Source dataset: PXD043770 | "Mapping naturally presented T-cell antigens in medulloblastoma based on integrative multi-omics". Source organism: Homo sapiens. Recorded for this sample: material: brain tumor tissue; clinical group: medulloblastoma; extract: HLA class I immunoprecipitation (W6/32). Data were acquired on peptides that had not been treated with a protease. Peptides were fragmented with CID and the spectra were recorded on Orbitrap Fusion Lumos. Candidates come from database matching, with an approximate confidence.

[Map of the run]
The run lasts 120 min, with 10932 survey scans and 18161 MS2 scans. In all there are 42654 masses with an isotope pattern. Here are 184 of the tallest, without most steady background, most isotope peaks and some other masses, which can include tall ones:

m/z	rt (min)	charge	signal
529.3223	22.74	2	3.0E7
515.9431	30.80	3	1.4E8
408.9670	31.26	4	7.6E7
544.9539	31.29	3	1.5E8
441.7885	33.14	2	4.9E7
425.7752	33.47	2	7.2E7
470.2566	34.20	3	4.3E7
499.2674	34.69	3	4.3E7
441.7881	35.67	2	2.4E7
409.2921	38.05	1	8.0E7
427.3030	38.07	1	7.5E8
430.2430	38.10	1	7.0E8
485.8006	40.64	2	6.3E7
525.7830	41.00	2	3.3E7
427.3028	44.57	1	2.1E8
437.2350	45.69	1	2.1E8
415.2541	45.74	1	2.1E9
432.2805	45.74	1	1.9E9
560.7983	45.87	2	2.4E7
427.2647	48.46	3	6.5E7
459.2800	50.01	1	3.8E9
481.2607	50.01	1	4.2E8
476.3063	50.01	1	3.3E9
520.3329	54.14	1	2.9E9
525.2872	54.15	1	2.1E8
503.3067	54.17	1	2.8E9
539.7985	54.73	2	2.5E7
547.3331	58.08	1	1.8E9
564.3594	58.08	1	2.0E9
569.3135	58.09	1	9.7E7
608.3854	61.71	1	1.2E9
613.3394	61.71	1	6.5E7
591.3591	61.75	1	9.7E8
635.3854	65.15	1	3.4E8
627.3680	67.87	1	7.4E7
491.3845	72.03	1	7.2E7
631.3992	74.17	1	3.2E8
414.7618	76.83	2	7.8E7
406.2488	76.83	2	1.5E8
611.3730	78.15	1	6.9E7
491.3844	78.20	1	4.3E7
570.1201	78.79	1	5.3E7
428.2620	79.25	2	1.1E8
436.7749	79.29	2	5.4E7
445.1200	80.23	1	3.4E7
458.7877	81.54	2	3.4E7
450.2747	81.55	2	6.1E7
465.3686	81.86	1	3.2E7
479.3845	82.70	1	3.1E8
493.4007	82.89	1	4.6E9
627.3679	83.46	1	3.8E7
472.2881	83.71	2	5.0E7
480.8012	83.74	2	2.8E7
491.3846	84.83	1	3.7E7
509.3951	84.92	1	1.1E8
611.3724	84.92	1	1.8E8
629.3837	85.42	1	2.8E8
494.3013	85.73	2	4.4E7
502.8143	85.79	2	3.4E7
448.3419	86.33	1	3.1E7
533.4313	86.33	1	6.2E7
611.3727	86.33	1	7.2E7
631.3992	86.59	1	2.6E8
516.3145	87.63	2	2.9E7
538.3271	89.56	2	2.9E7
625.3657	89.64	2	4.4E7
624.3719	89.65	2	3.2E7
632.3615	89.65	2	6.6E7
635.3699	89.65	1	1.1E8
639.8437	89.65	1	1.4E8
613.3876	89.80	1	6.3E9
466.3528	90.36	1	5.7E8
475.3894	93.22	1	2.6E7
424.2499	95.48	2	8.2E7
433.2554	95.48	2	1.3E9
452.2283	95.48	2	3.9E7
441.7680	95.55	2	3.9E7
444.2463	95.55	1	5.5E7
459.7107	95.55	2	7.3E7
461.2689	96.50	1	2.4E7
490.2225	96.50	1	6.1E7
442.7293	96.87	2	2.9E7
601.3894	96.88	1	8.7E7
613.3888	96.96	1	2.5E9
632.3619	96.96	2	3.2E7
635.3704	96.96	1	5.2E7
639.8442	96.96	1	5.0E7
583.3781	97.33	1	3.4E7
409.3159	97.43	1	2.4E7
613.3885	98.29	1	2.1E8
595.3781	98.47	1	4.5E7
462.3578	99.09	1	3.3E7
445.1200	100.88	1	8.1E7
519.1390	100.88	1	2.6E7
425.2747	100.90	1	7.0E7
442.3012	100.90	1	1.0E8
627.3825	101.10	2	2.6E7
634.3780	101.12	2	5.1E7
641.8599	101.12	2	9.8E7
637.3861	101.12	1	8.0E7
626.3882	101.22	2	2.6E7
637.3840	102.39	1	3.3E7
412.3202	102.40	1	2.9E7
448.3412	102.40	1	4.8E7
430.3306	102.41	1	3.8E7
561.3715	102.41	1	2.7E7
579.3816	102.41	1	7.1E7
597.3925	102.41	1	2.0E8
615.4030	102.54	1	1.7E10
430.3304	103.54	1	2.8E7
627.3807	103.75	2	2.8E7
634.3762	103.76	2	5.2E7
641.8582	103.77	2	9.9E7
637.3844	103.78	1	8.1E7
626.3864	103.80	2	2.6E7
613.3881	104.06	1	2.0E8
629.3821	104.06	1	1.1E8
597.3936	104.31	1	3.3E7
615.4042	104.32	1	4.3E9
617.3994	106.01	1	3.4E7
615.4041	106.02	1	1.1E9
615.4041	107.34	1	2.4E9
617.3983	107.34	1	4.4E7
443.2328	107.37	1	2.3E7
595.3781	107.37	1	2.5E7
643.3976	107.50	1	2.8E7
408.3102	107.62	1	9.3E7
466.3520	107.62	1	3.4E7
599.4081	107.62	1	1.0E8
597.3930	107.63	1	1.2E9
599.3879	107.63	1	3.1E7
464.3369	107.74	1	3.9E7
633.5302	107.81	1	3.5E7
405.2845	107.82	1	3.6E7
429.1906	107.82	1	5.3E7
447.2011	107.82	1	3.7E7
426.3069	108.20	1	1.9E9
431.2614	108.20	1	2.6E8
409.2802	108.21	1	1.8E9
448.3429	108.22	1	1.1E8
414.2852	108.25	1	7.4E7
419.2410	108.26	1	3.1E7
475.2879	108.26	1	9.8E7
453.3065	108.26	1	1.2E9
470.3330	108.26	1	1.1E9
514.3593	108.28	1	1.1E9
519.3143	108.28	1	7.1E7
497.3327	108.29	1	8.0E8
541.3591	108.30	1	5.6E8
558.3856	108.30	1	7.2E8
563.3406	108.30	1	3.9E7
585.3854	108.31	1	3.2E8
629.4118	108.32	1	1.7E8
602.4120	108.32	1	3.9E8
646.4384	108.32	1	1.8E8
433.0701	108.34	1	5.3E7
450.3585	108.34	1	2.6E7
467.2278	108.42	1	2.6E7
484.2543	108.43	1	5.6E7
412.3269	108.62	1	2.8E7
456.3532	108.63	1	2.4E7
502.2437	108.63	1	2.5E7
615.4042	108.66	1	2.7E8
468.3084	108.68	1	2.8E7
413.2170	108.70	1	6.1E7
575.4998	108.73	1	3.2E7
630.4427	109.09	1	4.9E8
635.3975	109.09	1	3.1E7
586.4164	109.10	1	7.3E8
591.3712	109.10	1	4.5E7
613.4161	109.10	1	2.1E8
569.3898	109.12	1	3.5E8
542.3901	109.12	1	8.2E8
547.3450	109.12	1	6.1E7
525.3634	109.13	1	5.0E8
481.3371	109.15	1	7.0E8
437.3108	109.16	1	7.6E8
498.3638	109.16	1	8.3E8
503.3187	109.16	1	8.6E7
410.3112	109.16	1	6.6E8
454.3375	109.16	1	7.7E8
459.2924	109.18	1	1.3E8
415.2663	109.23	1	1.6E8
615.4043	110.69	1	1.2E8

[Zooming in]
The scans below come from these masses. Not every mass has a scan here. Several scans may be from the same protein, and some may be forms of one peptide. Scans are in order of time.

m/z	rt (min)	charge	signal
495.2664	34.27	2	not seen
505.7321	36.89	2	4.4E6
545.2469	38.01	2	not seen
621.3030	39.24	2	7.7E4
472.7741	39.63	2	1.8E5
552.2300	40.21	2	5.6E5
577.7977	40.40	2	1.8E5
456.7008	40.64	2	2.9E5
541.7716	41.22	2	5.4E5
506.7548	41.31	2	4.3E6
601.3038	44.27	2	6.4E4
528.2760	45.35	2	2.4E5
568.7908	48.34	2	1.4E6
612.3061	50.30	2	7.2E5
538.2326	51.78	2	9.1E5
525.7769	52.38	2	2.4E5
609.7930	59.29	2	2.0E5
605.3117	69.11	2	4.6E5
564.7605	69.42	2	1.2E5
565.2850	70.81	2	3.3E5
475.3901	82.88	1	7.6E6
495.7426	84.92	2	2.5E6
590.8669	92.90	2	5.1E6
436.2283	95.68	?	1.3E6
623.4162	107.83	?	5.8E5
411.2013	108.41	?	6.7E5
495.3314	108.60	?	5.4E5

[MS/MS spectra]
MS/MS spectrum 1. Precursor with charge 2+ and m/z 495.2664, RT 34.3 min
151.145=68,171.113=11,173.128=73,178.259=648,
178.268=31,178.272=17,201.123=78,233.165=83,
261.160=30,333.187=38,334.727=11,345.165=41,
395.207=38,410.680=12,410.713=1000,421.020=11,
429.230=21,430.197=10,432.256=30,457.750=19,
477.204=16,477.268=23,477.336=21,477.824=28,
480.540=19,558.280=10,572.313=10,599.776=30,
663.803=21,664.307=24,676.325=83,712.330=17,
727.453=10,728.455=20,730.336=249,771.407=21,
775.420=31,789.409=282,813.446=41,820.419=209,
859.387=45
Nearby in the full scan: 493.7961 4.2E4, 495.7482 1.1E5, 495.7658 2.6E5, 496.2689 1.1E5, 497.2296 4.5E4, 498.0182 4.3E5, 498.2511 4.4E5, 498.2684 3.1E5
Assignments: 333.187 -> y3 +RTG, 432.256 -> y4 +V, 676.325 -> y6 +DE, 789.409 -> y7 +I, 395.207 -> y7 2+, 201.123 -> b2 +TV, 429.230 -> b4 +ID, 558.280 -> b5 +E, 813.446 -> b7 +VR, 457.750 -> b8 2+ +T, 173.128 -> a2
Putative IDs:
#1 TVIDEVRTG	0.99
Protein: Tubulin alpha-1A chain (TUBA1A, Q71U36) (or a close relative)

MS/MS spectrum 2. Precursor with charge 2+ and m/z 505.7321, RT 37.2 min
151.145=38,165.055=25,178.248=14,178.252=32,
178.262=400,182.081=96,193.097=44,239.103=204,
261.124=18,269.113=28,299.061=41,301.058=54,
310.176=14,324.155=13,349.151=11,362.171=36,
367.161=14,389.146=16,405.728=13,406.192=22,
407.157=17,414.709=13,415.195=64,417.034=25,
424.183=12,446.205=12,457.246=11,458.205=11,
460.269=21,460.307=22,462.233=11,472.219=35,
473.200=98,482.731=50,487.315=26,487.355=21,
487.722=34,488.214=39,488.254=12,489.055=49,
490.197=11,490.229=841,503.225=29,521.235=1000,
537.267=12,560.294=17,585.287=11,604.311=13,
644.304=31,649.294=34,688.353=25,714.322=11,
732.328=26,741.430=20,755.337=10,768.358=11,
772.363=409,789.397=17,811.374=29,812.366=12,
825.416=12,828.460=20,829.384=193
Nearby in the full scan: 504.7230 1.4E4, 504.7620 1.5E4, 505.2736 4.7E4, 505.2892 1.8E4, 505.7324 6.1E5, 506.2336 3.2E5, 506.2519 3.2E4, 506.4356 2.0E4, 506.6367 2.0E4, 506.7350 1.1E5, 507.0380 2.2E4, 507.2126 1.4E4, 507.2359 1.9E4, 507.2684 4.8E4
Assignments: 182.081 -> y1 +Y, 239.103 -> y2 +G, 367.161 -> y3 +Q, 424.183 -> y4 +G, 521.235 -> y5 +P, 649.294 -> y6 +Q, 261.124 -> b2 +YP, 362.171 -> b3 +T, 490.229 -> b4 +Q, 644.304 -> b6 +PG, 772.363 -> b7 +Q, 829.384 -> b8 +G, 349.151 -> y3-H2O, 407.157 -> y4-NH3, 732.328 -> y7-H2O, 472.219 -> b4-H2O, 473.200 -> b4-NH3, 755.337 -> b7-NH3, 811.374 -> b8-H2O, 462.233 -> a4
Putative IDs:
#1 YPTQPGQGY	0.98
Protein: RNA-binding protein FUS (FUS, P35637)

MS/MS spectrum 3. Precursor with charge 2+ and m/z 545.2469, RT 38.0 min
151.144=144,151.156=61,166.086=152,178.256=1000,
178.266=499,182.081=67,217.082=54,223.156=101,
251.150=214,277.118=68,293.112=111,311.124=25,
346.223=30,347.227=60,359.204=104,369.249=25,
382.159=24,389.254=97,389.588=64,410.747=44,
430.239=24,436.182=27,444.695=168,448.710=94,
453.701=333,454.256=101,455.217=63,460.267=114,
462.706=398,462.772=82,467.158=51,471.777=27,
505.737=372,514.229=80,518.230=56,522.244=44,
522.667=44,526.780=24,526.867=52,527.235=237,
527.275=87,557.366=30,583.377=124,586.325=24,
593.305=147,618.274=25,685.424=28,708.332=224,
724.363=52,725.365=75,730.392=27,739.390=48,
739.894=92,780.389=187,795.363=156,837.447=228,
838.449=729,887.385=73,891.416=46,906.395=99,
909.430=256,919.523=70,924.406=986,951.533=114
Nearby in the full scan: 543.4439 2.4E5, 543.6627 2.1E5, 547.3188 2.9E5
Assignments: 166.086 -> y1 +F, 382.159 -> y3 +SE, 887.385 -> y7, 359.204 -> b3 +TTR, 593.305 -> b5 +SF, 708.332 -> b6 +D, 795.363 -> b7 +S, 924.406 -> b8 +E, 462.706 -> b8 2+, 277.118 -> y2-H2O, 906.395 -> b8-H2O, 453.701 -> b8-H2O 2+
Putative IDs:
#1 TTRSFDSEF	0.99
Protein: Cytoplasmic dynein 1 heavy chain 1 (DYNC1H1, Q14204)

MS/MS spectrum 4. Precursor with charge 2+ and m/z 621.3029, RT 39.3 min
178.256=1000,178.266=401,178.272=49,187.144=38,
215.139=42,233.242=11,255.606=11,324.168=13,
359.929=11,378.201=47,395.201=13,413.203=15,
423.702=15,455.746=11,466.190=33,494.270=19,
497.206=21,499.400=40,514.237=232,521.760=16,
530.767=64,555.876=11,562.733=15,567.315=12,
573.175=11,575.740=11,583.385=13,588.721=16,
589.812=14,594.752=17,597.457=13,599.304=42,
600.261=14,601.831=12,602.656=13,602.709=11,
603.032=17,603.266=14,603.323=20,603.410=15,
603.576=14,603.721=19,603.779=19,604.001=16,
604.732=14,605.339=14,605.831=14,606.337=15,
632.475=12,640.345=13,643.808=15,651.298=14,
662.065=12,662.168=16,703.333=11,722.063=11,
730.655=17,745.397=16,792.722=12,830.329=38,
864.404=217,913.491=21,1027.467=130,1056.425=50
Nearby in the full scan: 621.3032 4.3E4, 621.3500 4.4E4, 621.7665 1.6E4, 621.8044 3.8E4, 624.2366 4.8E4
Assignments: 497.206 -> y4, 864.404 -> y7 +PRN, 1027.467 -> y8 +Y, 514.237 -> y8 2+, 215.139 -> b2 +TI, 378.201 -> b3 +Y, 745.397 -> b6 +PRN, 913.491 -> b8 +PA, 530.767 -> b9 2+ +M[+15.9949], 521.760 -> b9-H2O 2+, 187.144 -> a2
Putative IDs:
#1 TIYPRNPAM[+15.9949]Y	0.99
Protein: E3 ubiquitin-protein ligase XIAP (XIAP, P98170)

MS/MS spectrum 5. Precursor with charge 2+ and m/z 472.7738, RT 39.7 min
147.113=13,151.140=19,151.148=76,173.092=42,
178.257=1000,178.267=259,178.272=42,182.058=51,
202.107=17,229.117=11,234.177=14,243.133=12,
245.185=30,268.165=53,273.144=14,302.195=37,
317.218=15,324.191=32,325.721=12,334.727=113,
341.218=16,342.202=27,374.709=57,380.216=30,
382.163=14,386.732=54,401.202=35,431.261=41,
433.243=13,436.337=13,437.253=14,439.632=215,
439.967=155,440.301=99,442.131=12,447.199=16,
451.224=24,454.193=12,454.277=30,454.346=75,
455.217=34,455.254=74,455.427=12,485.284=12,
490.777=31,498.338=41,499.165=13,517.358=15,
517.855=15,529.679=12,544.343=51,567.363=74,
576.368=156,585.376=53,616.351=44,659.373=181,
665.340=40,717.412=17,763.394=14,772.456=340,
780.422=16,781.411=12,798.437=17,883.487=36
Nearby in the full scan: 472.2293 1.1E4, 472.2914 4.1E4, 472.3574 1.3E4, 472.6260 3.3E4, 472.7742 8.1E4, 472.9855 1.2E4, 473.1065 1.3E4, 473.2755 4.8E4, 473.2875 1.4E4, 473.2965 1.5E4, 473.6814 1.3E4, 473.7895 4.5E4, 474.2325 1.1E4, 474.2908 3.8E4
Assignments: 147.113 -> y1 +K, 317.218 -> y3 +AV, 431.261 -> y4 +N, 544.343 -> y5 +L, 659.373 -> y6 +D, 772.456 -> y7 +L, 386.732 -> y7 2+, 437.253 -> y8 2+ +T, 173.092 -> b2 +AT, 401.202 -> b4 +LD, 798.437 -> b8, 268.165 -> b3-H2O, 780.422 -> b8-H2O, 781.411 -> b8-NH3, 342.202 -> internal LDL
Putative IDs:
#1 ATLDLNAVK	0.99
Protein: Sister chromatid cohesion protein PDS5 homolog B (PDS5B, Q9NTI5)

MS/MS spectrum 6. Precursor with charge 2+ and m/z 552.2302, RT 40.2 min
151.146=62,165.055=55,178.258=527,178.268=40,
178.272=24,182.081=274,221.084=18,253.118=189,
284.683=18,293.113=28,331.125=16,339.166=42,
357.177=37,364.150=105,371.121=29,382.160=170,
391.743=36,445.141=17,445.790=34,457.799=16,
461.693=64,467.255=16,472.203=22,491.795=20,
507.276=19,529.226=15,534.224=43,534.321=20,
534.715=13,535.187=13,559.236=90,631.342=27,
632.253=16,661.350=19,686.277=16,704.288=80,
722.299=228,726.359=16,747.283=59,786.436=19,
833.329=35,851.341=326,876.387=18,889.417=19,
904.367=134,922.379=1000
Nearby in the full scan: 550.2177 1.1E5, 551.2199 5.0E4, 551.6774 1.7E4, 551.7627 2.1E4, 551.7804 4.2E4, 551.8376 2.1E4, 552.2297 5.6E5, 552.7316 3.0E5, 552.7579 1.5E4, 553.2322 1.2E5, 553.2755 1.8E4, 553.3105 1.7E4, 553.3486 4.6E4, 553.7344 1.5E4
Assignments: 182.081 -> y1 +Y, 253.118 -> y2 +A, 382.160 -> y3 +E, 632.253 -> y5 +SY, 747.283 -> y6 +D, 357.177 -> b3 +EVQ, 472.203 -> b4 +D, 559.236 -> b5 +S, 722.299 -> b6 +Y, 851.341 -> b7 +E, 922.379 -> b8 +A, 364.150 -> y3-H2O, 339.166 -> b3-H2O, 704.288 -> b6-H2O, 833.329 -> b7-H2O, 904.367 -> b8-H2O, 293.113 -> internal YE, 331.125 -> internal QDS
Putative IDs:
#1 EVQDSYEAY	0.99
Protein: KH domain-containing, RNA-binding, signal transduction-associated protein 1 (KHDRBS1, Q07666)

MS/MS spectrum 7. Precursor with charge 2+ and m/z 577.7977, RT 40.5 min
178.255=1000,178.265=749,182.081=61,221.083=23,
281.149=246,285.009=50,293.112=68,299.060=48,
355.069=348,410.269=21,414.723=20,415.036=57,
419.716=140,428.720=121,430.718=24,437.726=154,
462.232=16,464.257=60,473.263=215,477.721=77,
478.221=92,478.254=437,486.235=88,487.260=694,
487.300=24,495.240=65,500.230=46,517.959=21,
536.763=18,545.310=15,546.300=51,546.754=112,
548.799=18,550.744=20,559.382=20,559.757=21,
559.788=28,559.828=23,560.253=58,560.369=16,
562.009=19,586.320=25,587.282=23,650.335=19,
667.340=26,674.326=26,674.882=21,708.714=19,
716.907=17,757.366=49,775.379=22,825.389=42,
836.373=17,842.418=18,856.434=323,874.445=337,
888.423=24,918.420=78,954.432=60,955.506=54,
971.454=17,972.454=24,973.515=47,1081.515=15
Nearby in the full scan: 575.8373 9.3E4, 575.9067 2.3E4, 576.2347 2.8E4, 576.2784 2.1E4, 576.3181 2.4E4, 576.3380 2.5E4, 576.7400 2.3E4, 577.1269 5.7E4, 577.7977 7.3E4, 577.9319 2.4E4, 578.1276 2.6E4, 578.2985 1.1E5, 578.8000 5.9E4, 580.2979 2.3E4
Assignments: 182.081 -> y1 +Y, 281.149 -> y2 +V, 674.326 -> b5, 775.379 -> b6 +T, 874.445 -> b7 +V, 437.726 -> b7 2+, 973.515 -> b8 +V, 487.260 -> b8 2+, 757.366 -> b6-H2O, 856.434 -> b7-H2O, 428.720 -> b7-H2O 2+, 955.506 -> b8-H2O, 478.254 -> b8-H2O 2+
Putative IDs:
#1 EQRM[+15.9949]ITVVY	0.99
Protein: 1-phosphatidylinositol 4,5-bisphosphate phosphodiesterase beta-1 (PLCB1, Q9NQ66)

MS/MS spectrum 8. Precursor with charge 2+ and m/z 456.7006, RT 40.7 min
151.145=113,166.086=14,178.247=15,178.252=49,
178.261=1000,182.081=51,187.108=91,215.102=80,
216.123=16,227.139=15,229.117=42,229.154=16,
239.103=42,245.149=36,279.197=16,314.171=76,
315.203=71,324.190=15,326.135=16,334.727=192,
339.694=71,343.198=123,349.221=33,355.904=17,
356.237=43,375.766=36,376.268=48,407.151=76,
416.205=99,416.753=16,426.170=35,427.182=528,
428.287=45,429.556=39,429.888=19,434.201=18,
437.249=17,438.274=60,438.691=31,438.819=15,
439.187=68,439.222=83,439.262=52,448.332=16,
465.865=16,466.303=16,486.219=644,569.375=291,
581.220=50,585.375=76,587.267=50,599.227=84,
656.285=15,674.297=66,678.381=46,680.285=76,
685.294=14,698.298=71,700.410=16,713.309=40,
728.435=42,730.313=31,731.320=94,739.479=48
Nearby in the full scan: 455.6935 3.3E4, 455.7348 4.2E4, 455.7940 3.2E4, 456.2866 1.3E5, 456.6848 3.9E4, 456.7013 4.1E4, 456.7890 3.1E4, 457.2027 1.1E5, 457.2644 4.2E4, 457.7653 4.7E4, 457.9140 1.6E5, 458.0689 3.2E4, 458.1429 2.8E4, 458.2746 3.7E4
Assignments: 182.081 -> y1 +Y, 239.103 -> y2 +G, 326.135 -> y3 +S, 427.182 -> y4 +T, 599.227 -> y6 +GD, 698.298 -> y7 +V, 215.102 -> b2 +DV, 314.171 -> b3 +V, 486.219 -> b5 +GD, 587.267 -> b6 +T, 674.297 -> b7 +S, 731.320 -> b8 +G, 581.220 -> y6-H2O, 680.285 -> y7-H2O, 656.285 -> b7-H2O, 713.309 -> b8-H2O, 187.108 -> a2
Putative IDs:
#1 DVVGDTSGY	0.99
Protein: Annexin A5 (ANXA5, P08758)

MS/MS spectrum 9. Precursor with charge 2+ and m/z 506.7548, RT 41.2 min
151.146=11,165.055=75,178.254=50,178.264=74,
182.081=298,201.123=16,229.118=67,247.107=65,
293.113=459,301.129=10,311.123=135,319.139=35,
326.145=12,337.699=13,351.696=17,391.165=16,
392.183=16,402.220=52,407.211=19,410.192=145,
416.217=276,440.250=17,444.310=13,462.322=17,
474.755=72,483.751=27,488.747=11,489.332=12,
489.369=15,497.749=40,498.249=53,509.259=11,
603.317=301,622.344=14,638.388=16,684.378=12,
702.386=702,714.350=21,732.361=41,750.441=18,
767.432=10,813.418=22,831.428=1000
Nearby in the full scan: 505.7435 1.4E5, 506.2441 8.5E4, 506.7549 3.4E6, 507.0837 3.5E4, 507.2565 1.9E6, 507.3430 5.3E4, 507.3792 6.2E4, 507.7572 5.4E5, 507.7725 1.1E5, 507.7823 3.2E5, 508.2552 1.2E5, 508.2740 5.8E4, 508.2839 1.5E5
Assignments: 182.081 -> y1 +Y, 311.123 -> y2 +E, 410.192 -> y3 +V, 509.259 -> y4 +V, 622.344 -> y5 +L, 750.441 -> y6 +K, 391.165 -> b3 +M[+15.9949]DK, 603.317 -> b5 +LV, 702.386 -> b6 +V, 351.696 -> b6 2+, 831.428 -> b7 +E, 416.217 -> b7 2+, 293.113 -> y2-H2O, 392.183 -> y3-H2O, 440.250 -> b4-CH4SO, 638.388 -> b6-CH4SO, 684.378 -> b6-H2O, 767.432 -> b7-CH4SO, 813.418 -> b7-H2O, 407.211 -> b7-H2O 2+, 474.755 -> precursor-CH4SO 2+, 497.749 -> precursor-H2O 2+, 201.123 -> internal VE-CO, 229.118 -> internal VE
Putative IDs:
#1 M[+15.9949]DKLVVEY	0.99
Protein: Monoacylglycerol lipase ABHD2 (ABHD2, P08910)

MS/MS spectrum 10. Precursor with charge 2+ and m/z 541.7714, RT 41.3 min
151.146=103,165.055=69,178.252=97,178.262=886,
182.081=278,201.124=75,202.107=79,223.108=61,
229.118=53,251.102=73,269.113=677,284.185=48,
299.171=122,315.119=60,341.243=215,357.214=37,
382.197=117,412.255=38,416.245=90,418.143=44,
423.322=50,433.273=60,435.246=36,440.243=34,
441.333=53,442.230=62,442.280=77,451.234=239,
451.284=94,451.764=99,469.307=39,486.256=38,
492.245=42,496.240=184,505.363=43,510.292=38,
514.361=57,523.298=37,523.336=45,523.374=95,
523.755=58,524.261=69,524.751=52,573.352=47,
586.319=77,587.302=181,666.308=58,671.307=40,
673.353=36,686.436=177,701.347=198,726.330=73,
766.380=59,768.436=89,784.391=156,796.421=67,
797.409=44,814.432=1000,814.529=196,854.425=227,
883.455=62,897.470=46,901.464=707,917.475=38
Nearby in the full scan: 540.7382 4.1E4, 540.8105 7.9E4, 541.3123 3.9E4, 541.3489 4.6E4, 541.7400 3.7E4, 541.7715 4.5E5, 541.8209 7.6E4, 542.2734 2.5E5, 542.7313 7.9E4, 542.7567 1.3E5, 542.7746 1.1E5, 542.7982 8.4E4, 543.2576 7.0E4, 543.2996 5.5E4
Assignments: 182.081 -> y1 +Y, 269.113 -> y2 +S, 382.197 -> y3 +I, 496.240 -> y4 +N, 726.330 -> y6 +ET, 854.425 -> y7 +K, 229.118 -> b2 +DL, 357.214 -> b3 +K, 486.256 -> b4 +E, 587.302 -> b5 +T, 701.347 -> b6 +N, 814.432 -> b7 +I, 901.464 -> b8 +S, 451.234 -> b8 2+, 251.102 -> y2-H2O, 796.421 -> b7-H2O, 797.409 -> b7-NH3, 883.455 -> b8-H2O, 442.230 -> b8-H2O 2+, 201.124 -> a2, 673.353 -> a6
Putative IDs:
#1 DLKETNISY	0.99
Protein: Alkyldihydroxyacetonephosphate synthase, peroxisomal (AGPS, O00116)
Further peaks fit a co-eluting peptide: GRVFIIKSY, charge 2, m/z 541.82; its peaks: 510.292 -> y4, 573.352 -> b5, 686.436 -> b6, 814.529 -> b7

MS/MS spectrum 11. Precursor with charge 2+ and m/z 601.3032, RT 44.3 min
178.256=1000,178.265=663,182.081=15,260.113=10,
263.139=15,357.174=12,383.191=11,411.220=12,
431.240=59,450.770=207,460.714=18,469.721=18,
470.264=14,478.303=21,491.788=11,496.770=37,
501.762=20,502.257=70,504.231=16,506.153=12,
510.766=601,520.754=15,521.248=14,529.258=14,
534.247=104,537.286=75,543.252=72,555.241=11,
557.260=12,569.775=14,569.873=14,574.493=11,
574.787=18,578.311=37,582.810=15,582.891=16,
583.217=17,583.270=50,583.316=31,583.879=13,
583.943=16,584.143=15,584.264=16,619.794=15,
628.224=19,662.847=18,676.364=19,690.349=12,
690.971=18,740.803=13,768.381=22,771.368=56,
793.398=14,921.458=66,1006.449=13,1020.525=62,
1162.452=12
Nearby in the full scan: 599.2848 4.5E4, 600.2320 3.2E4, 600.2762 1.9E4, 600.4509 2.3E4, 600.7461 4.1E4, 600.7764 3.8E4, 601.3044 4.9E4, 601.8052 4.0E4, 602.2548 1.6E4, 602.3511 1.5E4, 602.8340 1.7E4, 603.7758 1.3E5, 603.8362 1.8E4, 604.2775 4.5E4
Assignments: 182.081 -> y1 +Y, 771.368 -> y6, 431.240 -> b4, 578.311 -> b5 +F, 793.398 -> b7 +SQ, 921.458 -> b8 +Q, 1020.525 -> b9 +V, 510.766 -> b9 2+, 263.139 -> y2-H2O, 501.762 -> b9-H2O 2+, 502.257 -> b9-NH3 2+
Putative IDs:
#1 HPPVFSQQVY	0.99
Protein: Protocadherin Fat 4 (FAT4, Q6V0I7)

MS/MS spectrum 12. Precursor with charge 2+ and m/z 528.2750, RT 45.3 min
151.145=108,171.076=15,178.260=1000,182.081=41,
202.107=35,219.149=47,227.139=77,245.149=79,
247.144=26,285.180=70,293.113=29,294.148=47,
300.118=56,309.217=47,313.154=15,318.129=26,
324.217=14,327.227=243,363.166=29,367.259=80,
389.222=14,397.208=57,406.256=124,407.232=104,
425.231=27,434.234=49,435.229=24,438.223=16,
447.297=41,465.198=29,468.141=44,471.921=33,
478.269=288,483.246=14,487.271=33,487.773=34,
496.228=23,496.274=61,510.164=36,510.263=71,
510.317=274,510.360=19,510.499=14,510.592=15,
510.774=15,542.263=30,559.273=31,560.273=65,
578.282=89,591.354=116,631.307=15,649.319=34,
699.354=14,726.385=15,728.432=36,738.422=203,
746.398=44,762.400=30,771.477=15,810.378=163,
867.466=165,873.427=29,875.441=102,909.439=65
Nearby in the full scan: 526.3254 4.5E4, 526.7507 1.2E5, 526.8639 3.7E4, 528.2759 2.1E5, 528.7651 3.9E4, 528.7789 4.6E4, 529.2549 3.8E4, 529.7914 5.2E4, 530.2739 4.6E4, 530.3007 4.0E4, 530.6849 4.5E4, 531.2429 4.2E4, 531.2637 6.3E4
Assignments: 294.148 -> y2 +M[+15.9949]K, 407.232 -> y3 +L, 478.269 -> y4 +A, 591.354 -> y5 +L, 738.422 -> y6 +F, 867.466 -> y7 +E, 434.234 -> y7 2+, 318.129 -> b3 +STE, 465.198 -> b4 +F, 578.282 -> b5 +L, 649.319 -> b6 +A, 762.400 -> b7 +L, 909.439 -> b8 +M[+15.9949], 389.222 -> y3-H2O, 425.231 -> y7-H2O 2+, 171.076 -> b2-H2O, 300.118 -> b3-H2O, 560.273 -> b5-H2O, 631.307 -> b6-H2O, 496.274 -> precursor-CH4SO 2+
Putative IDs:
#1 STEFLALM[+15.9949]K	0.99
Protein: Cytoplasmic dynein 1 heavy chain 1 (DYNC1H1, Q14204)

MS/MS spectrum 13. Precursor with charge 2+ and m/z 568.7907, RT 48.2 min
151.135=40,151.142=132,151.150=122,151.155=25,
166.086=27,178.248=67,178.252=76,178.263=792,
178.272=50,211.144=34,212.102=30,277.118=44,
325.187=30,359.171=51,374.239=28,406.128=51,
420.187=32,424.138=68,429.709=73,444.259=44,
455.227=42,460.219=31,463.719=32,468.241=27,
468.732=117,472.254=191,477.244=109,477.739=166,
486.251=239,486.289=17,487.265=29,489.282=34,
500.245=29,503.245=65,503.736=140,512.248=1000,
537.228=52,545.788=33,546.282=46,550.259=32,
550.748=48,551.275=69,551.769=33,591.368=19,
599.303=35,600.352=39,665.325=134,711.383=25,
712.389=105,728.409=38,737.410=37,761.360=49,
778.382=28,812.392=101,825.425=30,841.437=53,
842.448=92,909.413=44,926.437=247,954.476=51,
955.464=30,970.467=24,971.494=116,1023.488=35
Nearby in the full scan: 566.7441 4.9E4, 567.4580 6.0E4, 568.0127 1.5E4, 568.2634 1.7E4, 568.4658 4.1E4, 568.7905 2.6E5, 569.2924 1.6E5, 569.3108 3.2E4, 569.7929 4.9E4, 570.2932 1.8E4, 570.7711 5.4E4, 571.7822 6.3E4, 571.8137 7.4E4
Assignments: 166.086 -> y1 +F, 537.228 -> y4 +QNE, 665.325 -> y5 +K, 812.392 -> y6 +F, 926.437 -> y7 +N, 463.719 -> y7 2+, 1023.488 -> y8 +P, 512.248 -> y8 2+, 211.144 -> b2 +LP, 325.187 -> b3 +N, 472.254 -> b4 +F, 600.352 -> b5 +K, 728.409 -> b6 +Q, 842.448 -> b7 +N, 971.494 -> b8 +E, 486.251 -> b8 2+, 277.118 -> y2-H2O, 909.413 -> y7-NH3, 503.245 -> y8-H2O 2+, 503.736 -> y8-NH3 2+, 455.227 -> b4-NH3, 711.383 -> b6-NH3, 825.425 -> b7-NH3, 954.476 -> b8-NH3, 477.244 -> b8-H2O 2+, 477.739 -> b8-NH3 2+, 444.259 -> a4, 212.102 -> internal PN, 359.171 -> internal PNF, 487.265 -> internal PNFK, 500.245 -> internal KQNE
Putative IDs:
#1 LPNFKQNEF	0.99
Protein: Sorting nexin-6 (SNX6, Q9UNH7)
Further peaks fit a co-eluting peptide: QVIEEIEEM[+15.9949], charge 2, m/z 568.26; its peaks: 424.138 -> y3, 599.303 -> b5, 712.389 -> b6, 970.467 -> b8

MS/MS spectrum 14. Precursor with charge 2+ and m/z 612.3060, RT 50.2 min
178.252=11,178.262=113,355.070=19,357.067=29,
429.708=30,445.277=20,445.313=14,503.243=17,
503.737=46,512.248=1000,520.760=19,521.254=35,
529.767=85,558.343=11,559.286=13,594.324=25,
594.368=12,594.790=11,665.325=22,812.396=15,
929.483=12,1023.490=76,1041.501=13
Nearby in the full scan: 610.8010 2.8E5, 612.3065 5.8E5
Relative to scan 13, this peptide measures about 87.03 Da heavier. The peaks in common include that scan's y5, y6, y8 and y8 2+. Shifted by that mass, divided by the ion's charge: scan 13's b4 to 559.286 (b5 here), b7 to 929.483 (b8 here), b8 2+ to 529.767 (b9 2+ here).
Assignments: 665.325 -> y5, 812.396 -> y6 +F, 1023.490 -> y8 +PN, 512.248 -> y8 2+, 559.286 -> b5, 929.483 -> b8 +KQN, 529.767 -> b9 2+ +E, 503.243 -> y8-H2O 2+, 503.737 -> y8-NH3 2+, 1041.501 -> b9-NH3, 520.760 -> b9-H2O 2+, 521.254 -> b9-NH3 2+
Putative IDs:
#1 SLPNFKQNEF	0.99
Protein: Sorting nexin-6 (SNX6, Q9UNH7)

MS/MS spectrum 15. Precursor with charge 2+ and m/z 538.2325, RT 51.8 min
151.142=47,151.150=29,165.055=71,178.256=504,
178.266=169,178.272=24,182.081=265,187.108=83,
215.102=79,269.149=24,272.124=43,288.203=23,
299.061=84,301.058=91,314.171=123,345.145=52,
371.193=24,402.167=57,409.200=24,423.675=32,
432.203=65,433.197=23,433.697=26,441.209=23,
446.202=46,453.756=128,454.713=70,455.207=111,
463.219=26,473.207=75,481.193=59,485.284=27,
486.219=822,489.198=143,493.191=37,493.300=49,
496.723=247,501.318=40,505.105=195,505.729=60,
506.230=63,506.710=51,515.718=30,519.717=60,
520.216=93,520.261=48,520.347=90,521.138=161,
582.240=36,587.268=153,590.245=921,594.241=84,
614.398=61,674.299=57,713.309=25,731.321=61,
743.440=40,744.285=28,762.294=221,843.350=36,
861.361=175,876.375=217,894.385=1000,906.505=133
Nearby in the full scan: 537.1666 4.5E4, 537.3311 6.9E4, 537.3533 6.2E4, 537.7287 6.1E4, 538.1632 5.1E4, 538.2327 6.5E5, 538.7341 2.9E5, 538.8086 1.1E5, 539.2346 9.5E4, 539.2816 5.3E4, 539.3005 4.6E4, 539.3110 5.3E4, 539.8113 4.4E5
Relative to scan 8, this peptide measures about 163.06 Da heavier. Recurring here: scan 8's b2, b3, b5, b6, b7, b8 and y1. Shifted by that mass: scan 8's y2 to 402.167 (y3 here), y3 to 489.198 (y4 here), y4 to 590.245 (y5 here), y6 to 762.294 (y7 here), y7 to 861.361 (y8 here).
Assignments: 182.081 -> y1 +Y, 345.145 -> y2 +Y, 402.167 -> y3 +G, 489.198 -> y4 +S, 590.245 -> y5 +T, 762.294 -> y7 +GD, 861.361 -> y8 +V, 215.102 -> b2 +DV, 314.171 -> b3 +V, 371.193 -> b4 +G, 486.219 -> b5 +D, 587.268 -> b6 +T, 674.299 -> b7 +S, 731.321 -> b8 +G, 894.385 -> b9 +Y, 744.285 -> y7-H2O, 843.350 -> y8-H2O, 713.309 -> b8-H2O, 876.375 -> b9-H2O, 187.108 -> a2, 272.124 -> internal VGD
Putative IDs:
#1 DVVGDTSGYY	0.99
Protein: Annexin A5 (ANXA5, P08758)

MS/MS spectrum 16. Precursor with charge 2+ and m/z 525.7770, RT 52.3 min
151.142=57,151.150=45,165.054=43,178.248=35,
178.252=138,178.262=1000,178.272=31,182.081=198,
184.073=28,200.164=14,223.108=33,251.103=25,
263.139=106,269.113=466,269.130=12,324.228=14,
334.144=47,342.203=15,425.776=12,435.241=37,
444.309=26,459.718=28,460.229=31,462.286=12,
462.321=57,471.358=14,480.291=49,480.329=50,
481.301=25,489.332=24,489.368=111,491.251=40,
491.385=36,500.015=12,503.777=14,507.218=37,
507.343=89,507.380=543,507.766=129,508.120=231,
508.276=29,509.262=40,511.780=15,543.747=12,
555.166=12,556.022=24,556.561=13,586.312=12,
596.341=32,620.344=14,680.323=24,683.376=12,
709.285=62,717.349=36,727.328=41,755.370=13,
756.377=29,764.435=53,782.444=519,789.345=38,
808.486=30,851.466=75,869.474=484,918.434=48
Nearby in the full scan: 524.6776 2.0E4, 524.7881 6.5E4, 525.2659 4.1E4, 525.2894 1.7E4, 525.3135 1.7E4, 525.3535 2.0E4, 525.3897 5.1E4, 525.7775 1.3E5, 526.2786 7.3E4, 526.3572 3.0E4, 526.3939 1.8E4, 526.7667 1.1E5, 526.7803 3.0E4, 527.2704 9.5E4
Assignments: 182.081 -> y1 +Y, 269.113 -> y2 +S, 727.328 -> y8, 324.228 -> b3 +IPI, 596.341 -> b7, 683.376 -> b8 +S, 782.444 -> b9 +V, 869.474 -> b10 +S, 251.103 -> y2-H2O, 764.435 -> b9-H2O, 851.466 -> b10-H2O
Putative IDs:
#1 IPIGGGTSVSY	0.99
Protein: Alkyldihydroxyacetonephosphate synthase, peroxisomal (AGPS, O00116)

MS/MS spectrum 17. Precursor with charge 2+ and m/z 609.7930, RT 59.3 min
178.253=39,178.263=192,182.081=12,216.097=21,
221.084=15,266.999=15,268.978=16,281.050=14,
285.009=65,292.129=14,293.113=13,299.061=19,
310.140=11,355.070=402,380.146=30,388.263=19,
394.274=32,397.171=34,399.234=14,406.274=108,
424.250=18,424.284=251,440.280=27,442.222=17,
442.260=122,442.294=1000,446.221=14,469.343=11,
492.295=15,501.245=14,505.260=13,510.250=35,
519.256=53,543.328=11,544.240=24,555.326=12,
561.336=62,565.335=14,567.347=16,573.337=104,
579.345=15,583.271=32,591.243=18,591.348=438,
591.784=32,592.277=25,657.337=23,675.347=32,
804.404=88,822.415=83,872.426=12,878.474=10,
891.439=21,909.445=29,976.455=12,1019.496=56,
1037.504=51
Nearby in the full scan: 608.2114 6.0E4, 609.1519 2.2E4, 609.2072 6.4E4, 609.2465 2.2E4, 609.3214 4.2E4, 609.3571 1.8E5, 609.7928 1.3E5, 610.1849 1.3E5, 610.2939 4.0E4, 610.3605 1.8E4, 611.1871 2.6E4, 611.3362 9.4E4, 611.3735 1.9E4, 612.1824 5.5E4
Assignments: 182.081 -> y1 +Y, 310.140 -> y2 +Q, 397.171 -> y3 +S, 544.240 -> y4 +F, 976.455 -> y7 +REF, 399.234 -> b3 +ELR, 675.347 -> b5 +EF, 822.415 -> b6 +F, 909.445 -> b7 +S, 1037.504 -> b8 +Q, 519.256 -> b8 2+, 292.129 -> y2-H2O, 293.113 -> y2-NH3, 380.146 -> y3-NH3, 657.337 -> b5-H2O, 804.404 -> b6-H2O, 891.439 -> b7-H2O, 446.221 -> b7-H2O 2+, 1019.496 -> b8-H2O, 510.250 -> b8-H2O 2+
Putative IDs:
#1 ELREFFSQY	0.99
Protein: TAR DNA-binding protein 43 (TARDBP, Q13148)

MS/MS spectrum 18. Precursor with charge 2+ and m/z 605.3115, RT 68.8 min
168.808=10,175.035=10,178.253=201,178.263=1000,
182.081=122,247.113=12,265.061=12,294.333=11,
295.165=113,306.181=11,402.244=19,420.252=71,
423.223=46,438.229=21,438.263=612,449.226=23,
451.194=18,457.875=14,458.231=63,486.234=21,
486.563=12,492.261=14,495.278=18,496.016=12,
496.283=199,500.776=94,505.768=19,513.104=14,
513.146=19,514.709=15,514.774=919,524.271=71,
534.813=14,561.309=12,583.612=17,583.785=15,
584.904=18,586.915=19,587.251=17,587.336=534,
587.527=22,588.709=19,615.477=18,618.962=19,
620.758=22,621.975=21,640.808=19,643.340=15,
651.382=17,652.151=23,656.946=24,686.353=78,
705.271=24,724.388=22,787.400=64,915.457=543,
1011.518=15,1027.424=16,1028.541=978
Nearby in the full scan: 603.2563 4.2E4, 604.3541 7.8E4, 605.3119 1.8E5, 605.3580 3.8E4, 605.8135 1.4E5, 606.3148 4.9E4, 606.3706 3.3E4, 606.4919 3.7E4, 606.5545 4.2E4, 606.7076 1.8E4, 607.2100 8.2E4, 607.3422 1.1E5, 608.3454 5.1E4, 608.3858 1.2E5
Assignments: 182.081 -> y1 +Y, 295.165 -> y2 +I, 423.223 -> y3 +Q, 524.271 -> y4 +T, 724.388 -> y6 +SL, 486.234 -> b5, 686.353 -> b7 +SL, 787.400 -> b8 +T, 915.457 -> b9 +Q, 1028.541 -> b10 +I, 1011.518 -> b10-NH3
Putative IDs:
#1 YPGPASLTQIY	0.99
Protein: Cytoplasmic dynein 1 heavy chain 1 (DYNC1H1, Q14204)

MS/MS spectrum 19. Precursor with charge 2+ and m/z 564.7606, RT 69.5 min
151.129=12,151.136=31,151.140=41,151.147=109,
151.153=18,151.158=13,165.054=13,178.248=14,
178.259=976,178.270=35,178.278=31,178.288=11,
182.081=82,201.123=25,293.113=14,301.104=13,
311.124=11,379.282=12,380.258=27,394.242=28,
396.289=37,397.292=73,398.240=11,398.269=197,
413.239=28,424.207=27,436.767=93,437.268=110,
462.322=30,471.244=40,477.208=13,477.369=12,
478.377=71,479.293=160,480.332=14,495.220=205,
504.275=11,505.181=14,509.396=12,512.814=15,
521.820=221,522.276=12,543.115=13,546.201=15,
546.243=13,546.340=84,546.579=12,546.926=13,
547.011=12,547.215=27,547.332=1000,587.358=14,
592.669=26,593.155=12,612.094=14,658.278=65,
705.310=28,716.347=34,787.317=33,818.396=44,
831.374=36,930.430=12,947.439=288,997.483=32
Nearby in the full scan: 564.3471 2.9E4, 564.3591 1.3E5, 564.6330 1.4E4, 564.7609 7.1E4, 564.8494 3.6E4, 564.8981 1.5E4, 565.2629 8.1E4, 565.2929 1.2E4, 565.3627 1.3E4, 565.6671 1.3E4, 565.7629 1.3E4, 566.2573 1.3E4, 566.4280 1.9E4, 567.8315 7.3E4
Assignments: 182.081 -> y1 +Y, 311.124 -> y2 +E, 424.207 -> y3 +L, 658.278 -> y5 +SM[+15.9949], 787.317 -> y6 +E, 471.244 -> b4, 705.310 -> b6 +SM[+15.9949], 818.396 -> b7 +L, 947.439 -> b8 +E, 293.113 -> y2-H2O, 201.123 -> a2
Putative IDs:
#1 DLIESM[+15.9949]LEY	0.90
Protein: Dual specificity protein kinase CLK2 (CLK2, P49760)

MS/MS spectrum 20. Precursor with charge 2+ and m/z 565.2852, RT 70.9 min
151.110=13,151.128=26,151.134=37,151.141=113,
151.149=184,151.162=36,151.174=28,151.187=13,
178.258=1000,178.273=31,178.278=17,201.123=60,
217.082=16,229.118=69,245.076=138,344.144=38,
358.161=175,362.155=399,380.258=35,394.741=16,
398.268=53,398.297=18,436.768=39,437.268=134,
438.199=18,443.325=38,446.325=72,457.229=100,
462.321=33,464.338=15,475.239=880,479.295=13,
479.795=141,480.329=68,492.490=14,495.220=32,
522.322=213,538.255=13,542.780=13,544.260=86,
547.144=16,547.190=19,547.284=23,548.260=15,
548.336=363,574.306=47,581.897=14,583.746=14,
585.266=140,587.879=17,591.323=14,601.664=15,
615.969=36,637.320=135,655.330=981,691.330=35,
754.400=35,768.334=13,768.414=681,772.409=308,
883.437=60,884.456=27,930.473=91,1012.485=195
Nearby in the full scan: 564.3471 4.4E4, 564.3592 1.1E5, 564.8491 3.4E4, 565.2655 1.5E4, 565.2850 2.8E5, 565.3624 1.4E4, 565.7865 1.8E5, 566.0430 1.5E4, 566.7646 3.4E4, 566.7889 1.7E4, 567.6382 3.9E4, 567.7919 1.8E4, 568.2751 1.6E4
Assignments: 362.155 -> y3 +DEV, 475.239 -> y4 +I, 574.306 -> y5 +V, 772.409 -> y7 +PT, 229.118 -> b2 +DL, 358.161 -> b3 +E, 655.330 -> b6 +PTV, 768.414 -> b7 +I, 883.437 -> b8 +D, 1012.485 -> b9 +E, 344.144 -> y3-H2O, 457.229 -> y4-H2O, 754.400 -> y7-H2O, 538.255 -> b5-H2O, 637.320 -> b6-H2O, 201.123 -> a2, 217.082 -> internal DE-CO, 245.076 -> internal DE
Putative IDs:
#1 DLEPTVIDEV	0.99
Protein: Tubulin alpha-1A chain (TUBA1A, Q71U36) (or a close relative)

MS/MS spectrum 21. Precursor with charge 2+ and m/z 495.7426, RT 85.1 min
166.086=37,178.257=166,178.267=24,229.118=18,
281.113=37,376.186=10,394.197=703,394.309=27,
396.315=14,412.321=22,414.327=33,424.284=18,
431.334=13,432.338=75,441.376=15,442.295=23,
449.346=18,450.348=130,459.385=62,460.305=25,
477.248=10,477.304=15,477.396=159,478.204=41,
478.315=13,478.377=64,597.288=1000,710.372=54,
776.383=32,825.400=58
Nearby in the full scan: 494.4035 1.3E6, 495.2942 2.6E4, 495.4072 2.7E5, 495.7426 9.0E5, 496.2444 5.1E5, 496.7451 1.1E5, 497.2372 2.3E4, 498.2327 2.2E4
Assignments: 166.086 -> y1 +F, 281.113 -> y2 +D, 394.197 -> y3 +L, 776.383 -> y7, 597.288 -> b6, 710.372 -> b7 +L, 825.400 -> b8 +D, 376.186 -> y3-H2O, 229.118 -> internal LD
Putative IDs:
#1 DVPDGILDF	0.99
Protein: Transmembrane and coiled-coil domain protein 3 (TMCC3, Q9ULS5)

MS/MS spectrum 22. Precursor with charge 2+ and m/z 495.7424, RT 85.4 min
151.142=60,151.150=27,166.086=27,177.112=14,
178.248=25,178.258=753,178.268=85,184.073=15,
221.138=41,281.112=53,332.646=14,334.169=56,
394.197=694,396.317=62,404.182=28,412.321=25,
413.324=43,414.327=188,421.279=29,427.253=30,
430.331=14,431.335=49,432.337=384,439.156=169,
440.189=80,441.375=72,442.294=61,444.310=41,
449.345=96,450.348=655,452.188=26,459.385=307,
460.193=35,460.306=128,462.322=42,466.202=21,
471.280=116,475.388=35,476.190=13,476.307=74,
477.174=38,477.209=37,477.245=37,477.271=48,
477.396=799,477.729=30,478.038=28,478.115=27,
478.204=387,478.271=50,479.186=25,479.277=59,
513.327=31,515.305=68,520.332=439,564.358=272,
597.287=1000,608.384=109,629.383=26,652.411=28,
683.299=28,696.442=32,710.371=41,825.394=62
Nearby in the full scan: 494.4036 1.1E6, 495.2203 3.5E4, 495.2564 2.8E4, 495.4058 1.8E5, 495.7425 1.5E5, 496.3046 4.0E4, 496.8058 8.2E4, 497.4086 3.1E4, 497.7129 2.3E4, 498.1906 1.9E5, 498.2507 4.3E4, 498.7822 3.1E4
Same precursor as scan 21 and at about the same time. Shared peaks include that scan's b6, b7, b8, y1, y2 and y3.
Assignments: 166.086 -> y1 +F, 281.112 -> y2 +D, 394.197 -> y3 +L, 597.287 -> b6, 710.371 -> b7 +L, 825.394 -> b8 +D
Putative IDs:
#1 DVPDGILDF	0.85
#2 other	0.15
Protein: Transmembrane and coiled-coil domain protein 3 (TMCC3, Q9ULS5)

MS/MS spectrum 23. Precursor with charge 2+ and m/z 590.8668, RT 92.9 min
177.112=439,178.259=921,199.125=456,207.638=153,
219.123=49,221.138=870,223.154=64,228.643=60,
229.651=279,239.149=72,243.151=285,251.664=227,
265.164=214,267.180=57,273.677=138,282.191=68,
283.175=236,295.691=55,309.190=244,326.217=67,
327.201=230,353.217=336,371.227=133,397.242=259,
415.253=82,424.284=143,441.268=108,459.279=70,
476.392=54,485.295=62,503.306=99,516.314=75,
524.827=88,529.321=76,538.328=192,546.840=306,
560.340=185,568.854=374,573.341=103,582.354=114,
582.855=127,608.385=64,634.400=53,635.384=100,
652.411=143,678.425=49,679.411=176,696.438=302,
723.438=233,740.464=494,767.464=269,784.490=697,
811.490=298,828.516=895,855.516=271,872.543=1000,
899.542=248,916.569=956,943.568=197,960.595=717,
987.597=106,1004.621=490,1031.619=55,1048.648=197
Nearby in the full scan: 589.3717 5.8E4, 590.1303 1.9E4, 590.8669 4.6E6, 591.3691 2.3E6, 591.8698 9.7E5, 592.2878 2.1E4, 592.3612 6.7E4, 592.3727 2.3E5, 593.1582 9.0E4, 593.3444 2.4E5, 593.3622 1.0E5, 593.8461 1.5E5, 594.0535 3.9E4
Assignments: -
Putative IDs: no reliable match

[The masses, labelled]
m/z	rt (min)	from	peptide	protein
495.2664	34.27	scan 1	TVIDEVRTG	TUBA1A (or a close relative)
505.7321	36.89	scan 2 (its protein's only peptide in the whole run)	YPTQPGQGY	FUS (rests on one peptide)
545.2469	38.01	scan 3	TTRSFDSEF	DYNC1H1
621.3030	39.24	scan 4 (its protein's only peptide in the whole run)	TIYPRNPAM[+15.9949]Y	XIAP (rests on one peptide)
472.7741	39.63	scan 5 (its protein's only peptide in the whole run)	ATLDLNAVK	PDS5B (rests on one peptide)
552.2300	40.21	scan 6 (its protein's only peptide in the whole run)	EVQDSYEAY	KHDRBS1 (rests on one peptide)
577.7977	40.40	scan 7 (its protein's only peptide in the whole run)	EQRM[+15.9949]ITVVY	PLCB1 (rests on one peptide)
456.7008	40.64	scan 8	DVVGDTSGY	ANXA5
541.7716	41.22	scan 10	DLKETNISY	AGPS
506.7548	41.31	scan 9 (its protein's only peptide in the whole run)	M[+15.9949]DKLVVEY	ABHD2 (rests on one peptide)
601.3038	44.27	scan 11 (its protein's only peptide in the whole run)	HPPVFSQQVY	FAT4 (rests on one peptide)
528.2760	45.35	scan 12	STEFLALM[+15.9949]K	DYNC1H1
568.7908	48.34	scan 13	LPNFKQNEF	SNX6
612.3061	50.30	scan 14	SLPNFKQNEF	SNX6
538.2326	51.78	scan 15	DVVGDTSGYY	ANXA5
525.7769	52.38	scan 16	IPIGGGTSVSY	AGPS
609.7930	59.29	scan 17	ELREFFSQY	TARDBP
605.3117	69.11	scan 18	YPGPASLTQIY	DYNC1H1
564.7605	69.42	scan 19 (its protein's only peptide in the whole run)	DLIESM[+15.9949]LEY	CLK2 (rests on one peptide)
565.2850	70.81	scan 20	DLEPTVIDEV	TUBA1A (or a close relative)
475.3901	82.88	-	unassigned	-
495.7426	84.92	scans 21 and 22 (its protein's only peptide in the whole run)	DVPDGILDF	TMCC3 (rests on one peptide)
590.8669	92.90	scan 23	likely a PEG-type polymer or detergent, in a series with steps of C2H4O	-
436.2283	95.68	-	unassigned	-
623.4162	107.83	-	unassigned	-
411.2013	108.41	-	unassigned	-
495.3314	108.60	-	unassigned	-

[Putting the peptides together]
- Scans 1 and 20: 2 peptides of Tubulin alpha-1A chain (TUBA1A, Q71U36). These scans cover residues 69-81 of its 451 residues. Each could also come from a close relative.
- Scans 3, 12 and 18: 3 peptides of Cytoplasmic dynein 1 heavy chain 1 (DYNC1H1, Q14204). These scans cover residues 1572-1580, 2738-2748 and 4274-4282 of its 4646 residues.
- Scans 8 and 15: 2 peptides of Annexin A5 (ANXA5, P08758). These scans cover residues 140-149 of its 320 residues.
- Scans 10 and 16: 2 peptides of Alkyldihydroxyacetonephosphate synthase, peroxisomal (AGPS, O00116). These scans cover residues 167-175 and 233-243 of its 658 residues.
- Scans 13 and 14: 2 peptides of Sorting nexin-6 (SNX6, Q9UNH7). These scans cover residues 55-64 of its 406 residues.